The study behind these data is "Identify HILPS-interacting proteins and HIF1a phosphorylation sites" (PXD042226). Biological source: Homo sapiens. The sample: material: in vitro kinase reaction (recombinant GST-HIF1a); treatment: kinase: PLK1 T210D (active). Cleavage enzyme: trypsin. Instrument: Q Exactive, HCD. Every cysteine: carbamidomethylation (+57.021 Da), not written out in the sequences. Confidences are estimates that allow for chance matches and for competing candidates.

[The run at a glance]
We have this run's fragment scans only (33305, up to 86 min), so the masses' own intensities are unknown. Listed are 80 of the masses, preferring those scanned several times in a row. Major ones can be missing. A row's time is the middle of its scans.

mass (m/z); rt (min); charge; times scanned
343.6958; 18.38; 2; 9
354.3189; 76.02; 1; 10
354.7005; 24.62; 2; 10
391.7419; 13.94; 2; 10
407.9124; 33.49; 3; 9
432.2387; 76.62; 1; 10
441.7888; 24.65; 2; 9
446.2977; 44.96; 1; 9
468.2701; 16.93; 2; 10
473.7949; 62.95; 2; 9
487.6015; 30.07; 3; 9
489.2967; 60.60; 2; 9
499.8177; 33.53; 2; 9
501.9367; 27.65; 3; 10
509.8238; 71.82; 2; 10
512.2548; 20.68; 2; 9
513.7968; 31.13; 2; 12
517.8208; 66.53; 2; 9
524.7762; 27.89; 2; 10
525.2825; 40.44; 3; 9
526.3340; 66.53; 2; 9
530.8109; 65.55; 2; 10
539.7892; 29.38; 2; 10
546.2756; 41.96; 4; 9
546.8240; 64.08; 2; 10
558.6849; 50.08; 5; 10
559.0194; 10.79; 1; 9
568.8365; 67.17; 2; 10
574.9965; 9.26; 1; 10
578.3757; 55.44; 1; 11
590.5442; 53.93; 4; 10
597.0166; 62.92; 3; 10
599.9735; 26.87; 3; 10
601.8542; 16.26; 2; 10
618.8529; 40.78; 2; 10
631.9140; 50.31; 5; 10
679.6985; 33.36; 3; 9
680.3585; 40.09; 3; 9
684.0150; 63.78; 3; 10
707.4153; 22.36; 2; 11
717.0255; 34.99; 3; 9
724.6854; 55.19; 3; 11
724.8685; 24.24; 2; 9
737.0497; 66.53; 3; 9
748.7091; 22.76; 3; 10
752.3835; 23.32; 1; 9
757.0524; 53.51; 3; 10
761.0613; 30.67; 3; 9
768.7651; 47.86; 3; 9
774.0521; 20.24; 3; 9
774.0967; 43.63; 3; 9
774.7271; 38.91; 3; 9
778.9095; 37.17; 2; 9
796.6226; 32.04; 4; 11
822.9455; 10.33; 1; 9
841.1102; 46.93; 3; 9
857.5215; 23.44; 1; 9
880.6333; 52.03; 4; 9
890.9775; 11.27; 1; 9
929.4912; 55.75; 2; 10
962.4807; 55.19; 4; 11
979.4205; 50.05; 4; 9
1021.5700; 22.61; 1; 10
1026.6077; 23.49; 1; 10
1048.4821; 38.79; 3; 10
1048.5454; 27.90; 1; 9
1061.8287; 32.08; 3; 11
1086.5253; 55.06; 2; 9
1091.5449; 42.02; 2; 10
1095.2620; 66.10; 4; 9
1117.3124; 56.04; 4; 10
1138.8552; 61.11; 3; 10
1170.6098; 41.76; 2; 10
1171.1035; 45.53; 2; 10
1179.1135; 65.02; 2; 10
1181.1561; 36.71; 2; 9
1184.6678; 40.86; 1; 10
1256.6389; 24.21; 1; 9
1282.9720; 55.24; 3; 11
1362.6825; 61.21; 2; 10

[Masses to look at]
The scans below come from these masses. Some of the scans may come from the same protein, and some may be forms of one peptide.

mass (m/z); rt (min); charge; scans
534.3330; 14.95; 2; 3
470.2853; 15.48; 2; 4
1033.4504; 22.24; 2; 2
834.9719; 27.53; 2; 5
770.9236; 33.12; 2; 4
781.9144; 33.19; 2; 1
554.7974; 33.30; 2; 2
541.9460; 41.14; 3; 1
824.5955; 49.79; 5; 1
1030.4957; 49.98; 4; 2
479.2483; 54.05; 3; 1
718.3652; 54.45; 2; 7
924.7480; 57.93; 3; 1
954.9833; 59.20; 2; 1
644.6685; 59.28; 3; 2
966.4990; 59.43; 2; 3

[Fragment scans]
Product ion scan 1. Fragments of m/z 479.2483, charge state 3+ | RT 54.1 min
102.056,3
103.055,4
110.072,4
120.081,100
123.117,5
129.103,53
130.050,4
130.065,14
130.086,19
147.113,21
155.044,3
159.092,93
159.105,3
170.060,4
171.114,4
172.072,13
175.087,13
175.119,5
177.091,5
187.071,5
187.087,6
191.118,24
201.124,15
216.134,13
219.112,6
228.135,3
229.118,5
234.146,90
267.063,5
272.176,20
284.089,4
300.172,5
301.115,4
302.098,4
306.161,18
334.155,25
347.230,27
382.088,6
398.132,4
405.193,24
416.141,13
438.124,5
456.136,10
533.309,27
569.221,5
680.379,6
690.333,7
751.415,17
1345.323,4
Peak identities: F immonium 120.081; W immonium 159.092; y2 234.146; y1-H2O 129.103; y4 533.309; y3 347.230; internal FW 334.155; internal AF-CO 191.118; internal AFW 405.193; y1 147.113; internal WI-CO 272.176; y1-NH3 130.086; internal FW-CO 306.161; y6 751.415; internal IS 201.124; y2-H2O 216.134; b4 416.141; b2 172.072; y5 680.379; internal AF 219.112; internal DL 229.118; b6-NH3 569.221; internal WI 300.172; internal GE 187.071; b3-NH3 284.089; internal GED 302.098; internal LG 171.114; b4-H2O 398.132; b3 301.115; b2-NH3 155.044; internal GVA 228.135; E immonium 102.056
Proposed sequence: NGEDLGVAFWISK
Reliability: 0.99

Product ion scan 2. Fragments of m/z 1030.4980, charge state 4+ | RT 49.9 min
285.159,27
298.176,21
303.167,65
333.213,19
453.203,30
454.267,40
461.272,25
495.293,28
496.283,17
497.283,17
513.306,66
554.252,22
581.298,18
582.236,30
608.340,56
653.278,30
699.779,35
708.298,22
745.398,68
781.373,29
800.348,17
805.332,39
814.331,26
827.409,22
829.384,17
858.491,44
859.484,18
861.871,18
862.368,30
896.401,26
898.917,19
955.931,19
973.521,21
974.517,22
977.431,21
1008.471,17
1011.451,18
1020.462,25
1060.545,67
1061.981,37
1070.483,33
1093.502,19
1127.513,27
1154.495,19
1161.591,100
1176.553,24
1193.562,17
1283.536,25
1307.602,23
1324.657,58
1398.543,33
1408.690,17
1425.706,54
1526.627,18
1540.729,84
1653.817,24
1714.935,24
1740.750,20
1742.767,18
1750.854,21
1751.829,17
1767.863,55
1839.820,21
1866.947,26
Peak identities: y10 1161.591; y13 1540.729; y6 745.398; y9 1060.545; b5 513.306; b3 303.167; y11 1324.657; y5 608.340; y15 1767.863; y12 1425.706; y7 858.491; b19-NH3++ 1061.981; b19++ 1070.483; internal PPEEEA 653.278; b5-H2O 495.293; b3-H2O 285.159; y16 1866.947; y4 461.272; y14 1653.817; b21++ 1176.553; y14++ 827.409; y8 13C 974.517; y8 973.521; internal SPL 298.176; y3 333.213; b17++ 955.931; y10++ 581.298; b18-NH3++ 1011.451; b13 1408.690; b5-NH3 496.283
Proposed sequence: SKSPLPPEEEAKDEEEDQTLVNLDTYTSDLHFQVSK
Reliability: 0.99

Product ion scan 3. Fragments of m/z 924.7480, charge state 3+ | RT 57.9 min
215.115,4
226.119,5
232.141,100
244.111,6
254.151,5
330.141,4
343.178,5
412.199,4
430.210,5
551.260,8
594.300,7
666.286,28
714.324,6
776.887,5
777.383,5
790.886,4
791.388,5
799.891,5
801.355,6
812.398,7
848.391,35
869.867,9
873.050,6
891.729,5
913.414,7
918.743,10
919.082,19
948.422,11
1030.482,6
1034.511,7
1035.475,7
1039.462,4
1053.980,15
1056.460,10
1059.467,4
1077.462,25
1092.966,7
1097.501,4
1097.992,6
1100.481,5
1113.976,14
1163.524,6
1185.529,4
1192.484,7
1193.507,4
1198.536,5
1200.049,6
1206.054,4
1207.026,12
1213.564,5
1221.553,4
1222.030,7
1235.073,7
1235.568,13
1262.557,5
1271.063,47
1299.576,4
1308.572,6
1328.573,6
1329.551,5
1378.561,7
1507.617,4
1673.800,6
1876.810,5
Peak identities: y2 232.141; b22++ 1271.063; b15++ 848.391; b6 666.286; y9 1077.462; prec-NH3+++ 919.082; y18++ 1053.980; y19-NH3++ 1113.976; y21-NH3++ 1207.026; y8 948.422; prec-H2O+++ 918.743; y5 551.260; y10 1192.484; y12 1378.561; y6 714.324; y22++ 1308.572; y23-NH3++ 1328.573; y7 801.355; y20-NH3++ 1163.524; internal GW 244.111; b22-NH3++ 1262.557; internal PQ 226.119; b4 430.210; b14++ 13C 791.388; y23+++ 891.729; b3 343.178; y2-NH3 215.115; b14++ 790.886; y3-NH3 330.141; y9-H2O 1059.467; b23++ 1299.576; b4-H2O 412.199; b9-NH3 1039.462
Proposed sequence: VGWSVDFSRPQLGEDEFSYGFDGR and a sodium ion in place of a proton (+21.982 Da), position not fixed by the fragments
Reliability: 0.90

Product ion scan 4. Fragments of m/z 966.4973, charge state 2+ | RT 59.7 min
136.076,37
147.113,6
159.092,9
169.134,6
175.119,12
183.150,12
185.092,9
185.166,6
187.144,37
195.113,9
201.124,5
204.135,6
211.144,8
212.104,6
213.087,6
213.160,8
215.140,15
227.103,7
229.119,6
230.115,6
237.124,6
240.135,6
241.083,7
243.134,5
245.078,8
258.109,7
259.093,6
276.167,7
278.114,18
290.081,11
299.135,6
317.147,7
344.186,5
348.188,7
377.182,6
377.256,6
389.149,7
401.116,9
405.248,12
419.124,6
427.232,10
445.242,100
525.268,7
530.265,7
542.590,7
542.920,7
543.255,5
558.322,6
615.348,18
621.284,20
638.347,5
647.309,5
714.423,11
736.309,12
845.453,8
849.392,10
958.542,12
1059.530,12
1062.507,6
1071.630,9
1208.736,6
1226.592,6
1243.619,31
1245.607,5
Peak identities: y5 445.242; a2 187.144; y7 615.348; b2 215.140; y10 958.542; y8 714.423; y5-H2O 427.232; y11 1071.630; internal EEC-H2O 401.116; y9 845.453; y4 348.188; internal CEV 389.149; internal EEC 419.124; y1 147.113; y2 204.135; y6 558.322; internal PGSG 299.135; b3 344.186
Proposed sequence: TIEECEVILMVGLPGSGK
Reliability: 0.99

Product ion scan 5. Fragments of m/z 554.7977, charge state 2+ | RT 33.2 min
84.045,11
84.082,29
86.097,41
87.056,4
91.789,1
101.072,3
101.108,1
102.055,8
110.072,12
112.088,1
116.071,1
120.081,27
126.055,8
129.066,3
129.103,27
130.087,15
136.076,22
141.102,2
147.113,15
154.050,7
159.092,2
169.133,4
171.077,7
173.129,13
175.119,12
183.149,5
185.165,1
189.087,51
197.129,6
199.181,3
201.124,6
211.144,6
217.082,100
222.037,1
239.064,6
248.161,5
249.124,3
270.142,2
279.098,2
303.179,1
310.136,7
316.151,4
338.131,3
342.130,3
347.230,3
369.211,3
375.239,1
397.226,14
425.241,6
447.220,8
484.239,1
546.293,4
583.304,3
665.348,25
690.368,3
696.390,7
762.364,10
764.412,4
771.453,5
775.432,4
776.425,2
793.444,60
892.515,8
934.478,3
Peak identities: none made
Proposed sequence: unassigned

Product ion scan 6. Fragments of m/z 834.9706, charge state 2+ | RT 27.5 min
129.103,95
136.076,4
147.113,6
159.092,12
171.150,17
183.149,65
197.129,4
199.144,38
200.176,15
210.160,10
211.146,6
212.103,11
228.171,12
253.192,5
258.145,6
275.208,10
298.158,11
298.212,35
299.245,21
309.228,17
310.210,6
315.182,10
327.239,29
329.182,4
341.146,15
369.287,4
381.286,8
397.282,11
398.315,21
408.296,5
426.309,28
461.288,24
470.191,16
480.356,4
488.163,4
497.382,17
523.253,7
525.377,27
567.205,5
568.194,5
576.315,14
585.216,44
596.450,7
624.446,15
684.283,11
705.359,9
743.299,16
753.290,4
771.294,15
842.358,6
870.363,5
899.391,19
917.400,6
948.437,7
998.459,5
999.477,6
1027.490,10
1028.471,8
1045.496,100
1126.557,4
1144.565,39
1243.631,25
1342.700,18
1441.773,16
Peak identities: y8 1045.496; y1-H2O 129.103; internal PNEED 585.216; y9 1144.565; internal VV 199.144; internal VVV 298.212; b3 327.239; b4 426.309; b5 525.377; y10 1243.631; y3 461.288; a4 398.315; a3 299.245; y11 1342.700; a5 497.382; b3-H2O 309.228; internal VV-CO 171.150; y12 1441.773; internal PNEE 470.191; internal PNE 341.146; internal PNEEDW 771.294; b6 624.446; a2 200.176; y4 576.315; b2 228.171; W immonium 159.092; internal VVVV 397.282; internal PN 212.103; internal WK 315.182; y8-H2O 1027.490; y2 275.208; b2-H2O 210.160; y5 705.359; y8-NH3 1028.471; y7 948.437; a6 596.450; y8++ 523.253; b3-NH3 310.210; b2-NH3 211.146; y1 147.113; b4-H2O 408.296; internal NEED 488.163; internal VP 197.129; y9-H2O 1126.557
Proposed sequence: KVVVVVPNEEDWKK
Reliability: 0.99

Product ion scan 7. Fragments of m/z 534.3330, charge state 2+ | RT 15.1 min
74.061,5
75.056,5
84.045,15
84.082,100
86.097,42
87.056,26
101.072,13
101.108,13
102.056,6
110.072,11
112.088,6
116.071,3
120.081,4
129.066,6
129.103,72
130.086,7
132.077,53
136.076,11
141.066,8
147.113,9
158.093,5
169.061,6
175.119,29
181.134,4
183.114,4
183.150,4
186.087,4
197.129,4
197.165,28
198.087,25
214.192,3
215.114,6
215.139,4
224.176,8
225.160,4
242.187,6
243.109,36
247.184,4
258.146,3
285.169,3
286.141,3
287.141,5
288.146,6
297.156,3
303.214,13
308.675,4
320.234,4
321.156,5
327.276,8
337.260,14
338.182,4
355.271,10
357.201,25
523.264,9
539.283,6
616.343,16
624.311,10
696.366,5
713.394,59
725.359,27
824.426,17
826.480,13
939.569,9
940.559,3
Peak identities: K-NH3 immonium 84.082; y6 713.394; L/I immonium 86.097; y1 175.119; y6++ 357.201; y5 616.343; E-H2O immonium 84.045; b3-H2O 337.260; a1 101.108; y7 826.480; y2 303.214; b3 355.271; y8 939.569; a3 327.276; b2-H2O 224.176; E immonium 102.056; R-NH3 immonium 112.088; b2 242.187; internal PPSEK 539.283; y1-NH3 158.093; y6-NH3 696.366; y5++ 308.675; b2-NH3 225.160; a2 214.192
Proposed sequence: KLLPPSEKR
Reliability: 0.99

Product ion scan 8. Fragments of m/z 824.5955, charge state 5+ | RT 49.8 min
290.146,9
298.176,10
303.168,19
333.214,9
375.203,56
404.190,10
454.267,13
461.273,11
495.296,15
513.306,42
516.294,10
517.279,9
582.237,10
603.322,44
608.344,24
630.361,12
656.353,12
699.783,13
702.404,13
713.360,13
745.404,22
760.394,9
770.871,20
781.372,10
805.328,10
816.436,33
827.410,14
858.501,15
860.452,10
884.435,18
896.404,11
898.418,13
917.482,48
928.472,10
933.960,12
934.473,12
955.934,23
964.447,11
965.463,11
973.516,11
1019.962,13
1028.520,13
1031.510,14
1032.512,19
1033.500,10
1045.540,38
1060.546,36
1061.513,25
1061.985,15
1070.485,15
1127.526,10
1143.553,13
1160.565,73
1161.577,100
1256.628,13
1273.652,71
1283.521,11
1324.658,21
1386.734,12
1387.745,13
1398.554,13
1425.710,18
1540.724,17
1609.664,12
Same neutral mass as scan 2, in a different charge state and at about the same time. Shared peaks include that scan's y5, y6, y8, y9, y11, y12, y13 and y14++.
Peak identities: internal FQV 375.203; b5 513.306; y9 1060.546; y5 608.344; b17++ 955.934; y6 745.404; y11 1324.658; y13++ 770.871; y18-NH3++ 1032.512; b3 303.168; y12 1425.710; y15++ 884.435; y13 1540.724; b19++ 1070.485; b5-H2O 495.296; y14++ 827.410; b16++ 898.418; y12++ 713.360; b18++ 1019.962; y16++ 933.960; y4 461.273; y8 973.516; internal SPL 298.176; y3 333.214
Proposed sequence: SKSPLPPEEEAKDEEEDQTLVNLDTYTSDLHFQVSK
Reliability: 0.99

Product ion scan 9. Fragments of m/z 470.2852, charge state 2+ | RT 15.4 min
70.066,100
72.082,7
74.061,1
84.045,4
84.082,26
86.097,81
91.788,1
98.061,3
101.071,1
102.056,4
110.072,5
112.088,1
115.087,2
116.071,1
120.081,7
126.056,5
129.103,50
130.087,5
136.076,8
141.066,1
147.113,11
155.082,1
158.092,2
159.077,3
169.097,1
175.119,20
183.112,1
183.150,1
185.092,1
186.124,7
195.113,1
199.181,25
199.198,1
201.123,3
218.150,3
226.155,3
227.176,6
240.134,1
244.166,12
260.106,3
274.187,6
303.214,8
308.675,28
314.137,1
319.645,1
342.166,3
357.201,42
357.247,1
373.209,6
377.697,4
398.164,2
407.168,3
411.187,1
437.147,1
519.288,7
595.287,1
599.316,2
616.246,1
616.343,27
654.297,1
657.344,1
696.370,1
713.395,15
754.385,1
Relative to scan 7, the neutral mass is about 128.10 Da lighter. The peaks in common include that scan's y1, y2, y5, y5++, y6 and y6++. Shifted by that mass: scan 7's b3 to 227.176 (b2 here).
Peak identities: P immonium 70.066; L/I immonium 86.097; y6++ 357.201; y5++ 308.675; y5 616.343; K-NH3 immonium 84.082; a2 199.181; y1 175.119; y6 713.395; y2 303.214; y4 519.288; b2 227.176; E immonium 102.056; E-H2O immonium 84.045; y1-NH3 158.092; y5-NH3 599.316; internal PP 195.113; R-NH3 immonium 112.088; y6-NH3 696.370; internal PSE 314.137; internal PS 185.092; internal PPSE 411.187
Proposed sequence: LLPPSEKR
Reliability: 0.95

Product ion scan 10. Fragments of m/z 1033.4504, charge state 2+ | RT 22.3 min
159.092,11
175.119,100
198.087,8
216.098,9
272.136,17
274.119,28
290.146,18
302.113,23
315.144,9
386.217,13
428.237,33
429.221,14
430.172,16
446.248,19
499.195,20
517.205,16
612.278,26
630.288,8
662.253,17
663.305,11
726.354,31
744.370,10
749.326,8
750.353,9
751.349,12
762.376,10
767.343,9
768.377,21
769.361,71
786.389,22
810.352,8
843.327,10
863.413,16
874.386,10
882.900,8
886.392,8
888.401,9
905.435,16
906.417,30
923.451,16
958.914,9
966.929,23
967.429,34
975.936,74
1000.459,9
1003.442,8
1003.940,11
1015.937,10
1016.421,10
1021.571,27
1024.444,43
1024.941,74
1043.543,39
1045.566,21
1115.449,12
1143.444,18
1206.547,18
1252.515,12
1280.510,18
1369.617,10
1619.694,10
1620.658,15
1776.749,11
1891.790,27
Peak identities: y1 175.119; y14++ 975.936; prec-NH3++ 1024.941; y6-NH3 769.361; prec-H2O++ 1024.444; y14-NH3++ 967.429; y3-H2O 428.237; y7-NH3 906.417; a2 274.119; b14 1891.790; y9++ 612.278; y14-H2O++ 966.929; b2 302.113; y6 786.389; y6-H2O 768.377; b4-H2O 499.195; y3 446.248; b9 1280.510; y9-NH3 1206.547; b8 1143.444; y2 290.146; b5-H2O 662.253; y2-H2O 272.136; b3 430.172; y7 923.451; b4 517.205; y7-H2O 905.435; b12 1620.658; y3-NH3 429.221; a9 1252.515; b13 1776.749; W immonium 159.092; y13-NH3++ 874.386; y12-NH3 1619.694; b6 843.327; y10-NH3 1369.617; internal QS 216.098; internal WQ 315.144; y12-NH3++ 810.352; internal QS-H2O 198.087; y13++ 882.900
Proposed sequence: DWQSYYYHHPQDRDR
Reliability: 0.99

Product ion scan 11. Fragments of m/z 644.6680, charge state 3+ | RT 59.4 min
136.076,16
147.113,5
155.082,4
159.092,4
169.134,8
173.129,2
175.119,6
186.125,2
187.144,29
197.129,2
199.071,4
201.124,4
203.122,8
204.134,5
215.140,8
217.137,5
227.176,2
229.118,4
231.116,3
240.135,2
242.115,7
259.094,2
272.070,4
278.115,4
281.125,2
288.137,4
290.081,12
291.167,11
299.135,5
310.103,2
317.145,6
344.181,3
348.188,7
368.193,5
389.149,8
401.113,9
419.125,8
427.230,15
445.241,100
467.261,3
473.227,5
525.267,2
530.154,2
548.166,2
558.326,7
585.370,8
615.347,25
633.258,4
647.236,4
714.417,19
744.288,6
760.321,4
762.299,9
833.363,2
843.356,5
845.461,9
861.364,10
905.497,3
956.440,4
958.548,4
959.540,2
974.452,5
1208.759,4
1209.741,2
The same neutral mass as scan 4, in a different charge state and at about the same time. The peaks in common include that scan's y2, y4, y5, y6, y7, y8, y9 and y10.
Peak identities: y5 445.241; a2 187.144; y7 615.347; y8 714.417; y5-H2O 427.230; internal EC 290.081; y3 291.167; b7 861.364; b6 762.299; internal EEC-H2O 401.113; y9 845.461; b2 215.140; internal MV-CO 203.122; internal CEV 389.149; internal EEC 419.125; y4 348.188; y6 558.326; internal PGS 242.115; b6-H2O 744.288; internal PGSG 299.135; b8 974.452; y2 204.134; y1 147.113; b7-H2O 843.356; b4 473.227; y10 958.548; internal EC-H2O 272.070; b5 633.258; internal EV-CO 201.124; b8-H2O 956.440; internal EV 229.118; internal PG 155.082; internal MVG 288.137; internal MV 231.116; b3 344.181; internal IL 227.176; internal EECE 548.166; b2-H2O 197.129; y2-H2O 186.125; internal EE 259.094
Proposed sequence: TIEECEVILMVGLPGSGK
Reliability: 0.99

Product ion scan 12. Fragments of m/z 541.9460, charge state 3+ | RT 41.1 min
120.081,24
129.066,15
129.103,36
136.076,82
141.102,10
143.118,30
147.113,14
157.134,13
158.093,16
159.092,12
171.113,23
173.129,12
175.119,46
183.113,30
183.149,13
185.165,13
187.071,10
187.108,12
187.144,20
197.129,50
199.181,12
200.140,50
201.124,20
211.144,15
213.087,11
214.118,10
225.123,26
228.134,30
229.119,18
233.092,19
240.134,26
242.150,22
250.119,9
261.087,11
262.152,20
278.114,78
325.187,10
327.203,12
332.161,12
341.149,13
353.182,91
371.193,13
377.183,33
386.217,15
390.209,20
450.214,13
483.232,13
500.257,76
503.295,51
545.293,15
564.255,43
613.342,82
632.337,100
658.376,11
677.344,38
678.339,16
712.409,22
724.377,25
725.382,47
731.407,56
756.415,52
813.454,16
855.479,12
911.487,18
Peak identities: y5-CH4SO 613.342; Y immonium 136.076; b2 278.114; y4-CH4SO 500.257; y1 175.119; y4 564.255; y5 677.344; b3 377.183; internal LGA 242.150; y6-CH4SO 712.409; y7-CH4SO 813.454; y1-NH3 158.093; y3-CH4SO 386.217; internal LGAE 371.193; y3 450.214; internal NVL 327.203; b2-NH3 261.087; a2 250.119
Proposed sequence: YNVLGAETVLNQM[+15.9949]R
Reliability: 0.90

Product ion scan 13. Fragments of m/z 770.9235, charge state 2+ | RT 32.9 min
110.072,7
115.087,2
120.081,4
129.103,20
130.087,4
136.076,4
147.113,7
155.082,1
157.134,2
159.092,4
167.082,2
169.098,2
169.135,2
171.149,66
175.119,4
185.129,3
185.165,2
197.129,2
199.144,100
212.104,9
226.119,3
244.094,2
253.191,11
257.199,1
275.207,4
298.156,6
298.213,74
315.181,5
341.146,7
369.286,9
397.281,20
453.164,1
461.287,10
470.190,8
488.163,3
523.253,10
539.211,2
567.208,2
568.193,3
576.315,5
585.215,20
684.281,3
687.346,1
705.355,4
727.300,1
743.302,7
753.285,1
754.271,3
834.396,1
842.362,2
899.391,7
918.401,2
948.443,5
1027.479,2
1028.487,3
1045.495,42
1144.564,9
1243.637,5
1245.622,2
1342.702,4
Relative to scan 6, the neutral mass is about 128.09 Da lighter. Recurring here: scan 6's y4, y5, y7, y8, y8++, y9, y10 and y11. Shifted by that mass: scan 6's b3 to 199.144 (b2 here), b4 to 298.213 (b3 here), b5 to 397.281 (b4 here).
Peak identities: b2 199.144; b3 298.213; a2 171.149; y8 1045.495; internal PNEED 585.215; y1-H2O 129.103; b4 397.281; y8++ 523.253; y3 461.287; internal PN 212.104; a4 369.286; y9 1144.564; internal PNEE 470.190; y1 147.113; internal PNE 341.146; y10 1243.637; y4 576.315; internal WK 315.181; y7 948.443; W immonium 159.092; y1-NH3 130.087; y2 275.207; y5 705.355; y11 1342.702; internal NEED 488.163; internal VP 197.129; internal NE 244.094; y8-H2O 1027.479; internal VP-CO 169.135; y6 834.396; y2-H2O 257.199; y5-H2O 687.346
Proposed sequence: VVVVVPNEEDWKK
Reliability: 0.99

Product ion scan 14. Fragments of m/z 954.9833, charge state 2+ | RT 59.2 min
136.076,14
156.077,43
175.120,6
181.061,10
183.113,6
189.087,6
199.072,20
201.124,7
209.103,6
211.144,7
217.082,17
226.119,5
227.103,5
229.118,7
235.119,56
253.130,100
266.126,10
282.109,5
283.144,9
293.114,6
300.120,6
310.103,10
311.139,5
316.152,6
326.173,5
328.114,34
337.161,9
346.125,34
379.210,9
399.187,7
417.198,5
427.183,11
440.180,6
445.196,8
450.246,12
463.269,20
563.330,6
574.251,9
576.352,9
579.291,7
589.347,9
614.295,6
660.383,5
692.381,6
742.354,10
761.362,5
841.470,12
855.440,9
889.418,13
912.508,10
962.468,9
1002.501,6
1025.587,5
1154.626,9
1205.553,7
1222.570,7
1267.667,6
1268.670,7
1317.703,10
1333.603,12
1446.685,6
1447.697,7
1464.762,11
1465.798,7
Peak identities: none made
Proposed sequence: unknown

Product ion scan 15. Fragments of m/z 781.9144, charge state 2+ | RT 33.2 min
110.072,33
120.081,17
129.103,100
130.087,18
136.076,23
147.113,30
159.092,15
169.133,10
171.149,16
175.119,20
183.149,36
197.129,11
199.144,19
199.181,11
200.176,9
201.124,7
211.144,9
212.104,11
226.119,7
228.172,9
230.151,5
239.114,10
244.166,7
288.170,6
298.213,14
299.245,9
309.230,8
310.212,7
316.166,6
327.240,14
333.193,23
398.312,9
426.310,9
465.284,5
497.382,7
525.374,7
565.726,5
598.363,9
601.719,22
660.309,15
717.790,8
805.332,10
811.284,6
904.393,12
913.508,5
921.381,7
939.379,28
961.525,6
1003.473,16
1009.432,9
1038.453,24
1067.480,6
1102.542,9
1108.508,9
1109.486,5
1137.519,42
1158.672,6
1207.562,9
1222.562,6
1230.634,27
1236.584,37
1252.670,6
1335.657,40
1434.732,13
Against scan 6, the neutral mass is about 106.11 Da lighter. The peaks in common include that scan's b2, b3, b4, b5 and y1. Shifted by that mass: that scan's y8 to 939.379 (y7 here), y9 to 1038.453 (y8 here), y10 to 1137.519 (y9 here), y11 to 1236.584 (y10 here), y12 to 1335.657 (y11 here).
Peak identities: y1-H2O 129.103; y9 1137.519; y11 1335.657; y10 1236.584; y1 147.113; y7 939.379; b11 1230.634; y8 1038.453; y2 333.193; internal VV 199.144; y1-NH3 130.087; internal VV-CO 171.149; W immonium 159.092; internal VVV 298.213; b3 327.240; y12 1434.732; internal PN 212.104; internal VP 197.129; internal VP-CO 169.133; b4 426.310; b2 228.172; a3 299.245; b2-NH3 211.144; a2 200.176; a4 398.312; b3-H2O 309.230; y7-H2O 921.381; a5 497.382; b5 525.374; b3-NH3 310.212; y2-NH3 316.166
Proposed sequence: KVVVVVPNEEDWK with a sodium ion in place of a proton (+21.982 Da); the site is not settled
Reliability: 0.90

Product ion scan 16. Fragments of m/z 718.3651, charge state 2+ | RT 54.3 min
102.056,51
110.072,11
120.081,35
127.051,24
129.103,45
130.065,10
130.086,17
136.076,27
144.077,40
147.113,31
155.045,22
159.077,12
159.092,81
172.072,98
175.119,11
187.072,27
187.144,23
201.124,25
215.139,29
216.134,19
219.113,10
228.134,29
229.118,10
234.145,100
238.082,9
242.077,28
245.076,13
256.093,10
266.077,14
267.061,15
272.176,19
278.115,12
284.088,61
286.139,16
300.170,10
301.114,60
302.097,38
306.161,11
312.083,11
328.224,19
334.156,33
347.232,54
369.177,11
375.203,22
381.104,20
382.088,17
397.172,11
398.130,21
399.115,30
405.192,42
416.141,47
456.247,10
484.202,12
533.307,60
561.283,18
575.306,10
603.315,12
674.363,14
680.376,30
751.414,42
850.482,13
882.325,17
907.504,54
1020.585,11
The same neutral mass as scan 1, at another charge and at about the same time. Shared peaks include scan 1's b3, b4, y1, y2, y3, y4, y5 and y6.
Peak identities: y2 234.145; b2 172.072; W immonium 159.092; b3-NH3 284.088; y4 533.307; b3 301.114; y3 347.232; y8 907.504; E immonium 102.056; b4 416.141; y1-H2O 129.103; internal AFW 405.192; y6 751.414; a2 144.077; internal GED 302.097; F immonium 120.081; internal FW 334.156; y1 147.113; y5 680.376; b4-NH3 399.115; internal GVA 228.134; internal GE 187.072; internal IS 201.124; internal GVAF 375.203; b2-NH3 155.045; b4-H2O 398.130; y2-H2O 216.134; internal WI-CO 272.176; y1-NH3 130.086; internal DLG 286.139; internal ED 245.076; y7 850.482; internal GE-CO 159.077; y9 1020.585; internal FW-CO 306.161; internal AF 219.113; internal DL 229.118; internal WI 300.170
Proposed sequence: NGEDLGVAFWISK
Reliability: 0.99

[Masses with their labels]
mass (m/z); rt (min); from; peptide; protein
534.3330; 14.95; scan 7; KLLPPSEKR; HNRNPUL2
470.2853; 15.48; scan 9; LLPPSEKR; HNRNPUL2
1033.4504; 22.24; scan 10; DWQSYYYHHPQDRDR; HNRNPUL2
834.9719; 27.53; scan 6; KVVVVVPNEEDWKK; HNRNPUL2
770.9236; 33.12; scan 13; VVVVVPNEEDWKK; HNRNPUL2
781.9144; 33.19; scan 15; KVVVVVPNEEDWK with a sodium ion in place of a proton (+21.982 Da); the site is not settled; HNRNPUL2
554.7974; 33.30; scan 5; unassigned; -
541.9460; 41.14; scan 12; YNVLGAETVLNQM[+15.9949]R; HNRNPUL2
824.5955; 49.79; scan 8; SKSPLPPEEEAKDEEEDQTLVNLDTYTSDLHFQVSK; HNRNPUL2
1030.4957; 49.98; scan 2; SKSPLPPEEEAKDEEEDQTLVNLDTYTSDLHFQVSK; HNRNPUL2
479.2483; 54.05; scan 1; NGEDLGVAFWISK; HNRNPUL2
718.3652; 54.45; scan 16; NGEDLGVAFWISK; HNRNPUL2
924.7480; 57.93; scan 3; VGWSVDFSRPQLGEDEFSYGFDGR with a sodium ion in place of a proton (+21.982 Da) (unlocalised); HNRNPUL2
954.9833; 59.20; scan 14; unassigned; -
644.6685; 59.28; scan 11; TIEECEVILMVGLPGSGK; HNRNPUL2
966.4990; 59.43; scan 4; TIEECEVILMVGLPGSGK; HNRNPUL2

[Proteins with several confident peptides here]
- Scans 1, 2, 3, 4, 6, 7, 8, 9, 10, 11, 12, 13, 15 and 16: 11 peptides of Heterogeneous nuclear ribonucleoprotein U-like protein 2 (HNRNPUL2, Q1KMD3). These scans cover residues 226-261, 316-339, 379-391, 448-465, 481-494, 558-571, 631-639 and 721-735 of its 747 residues.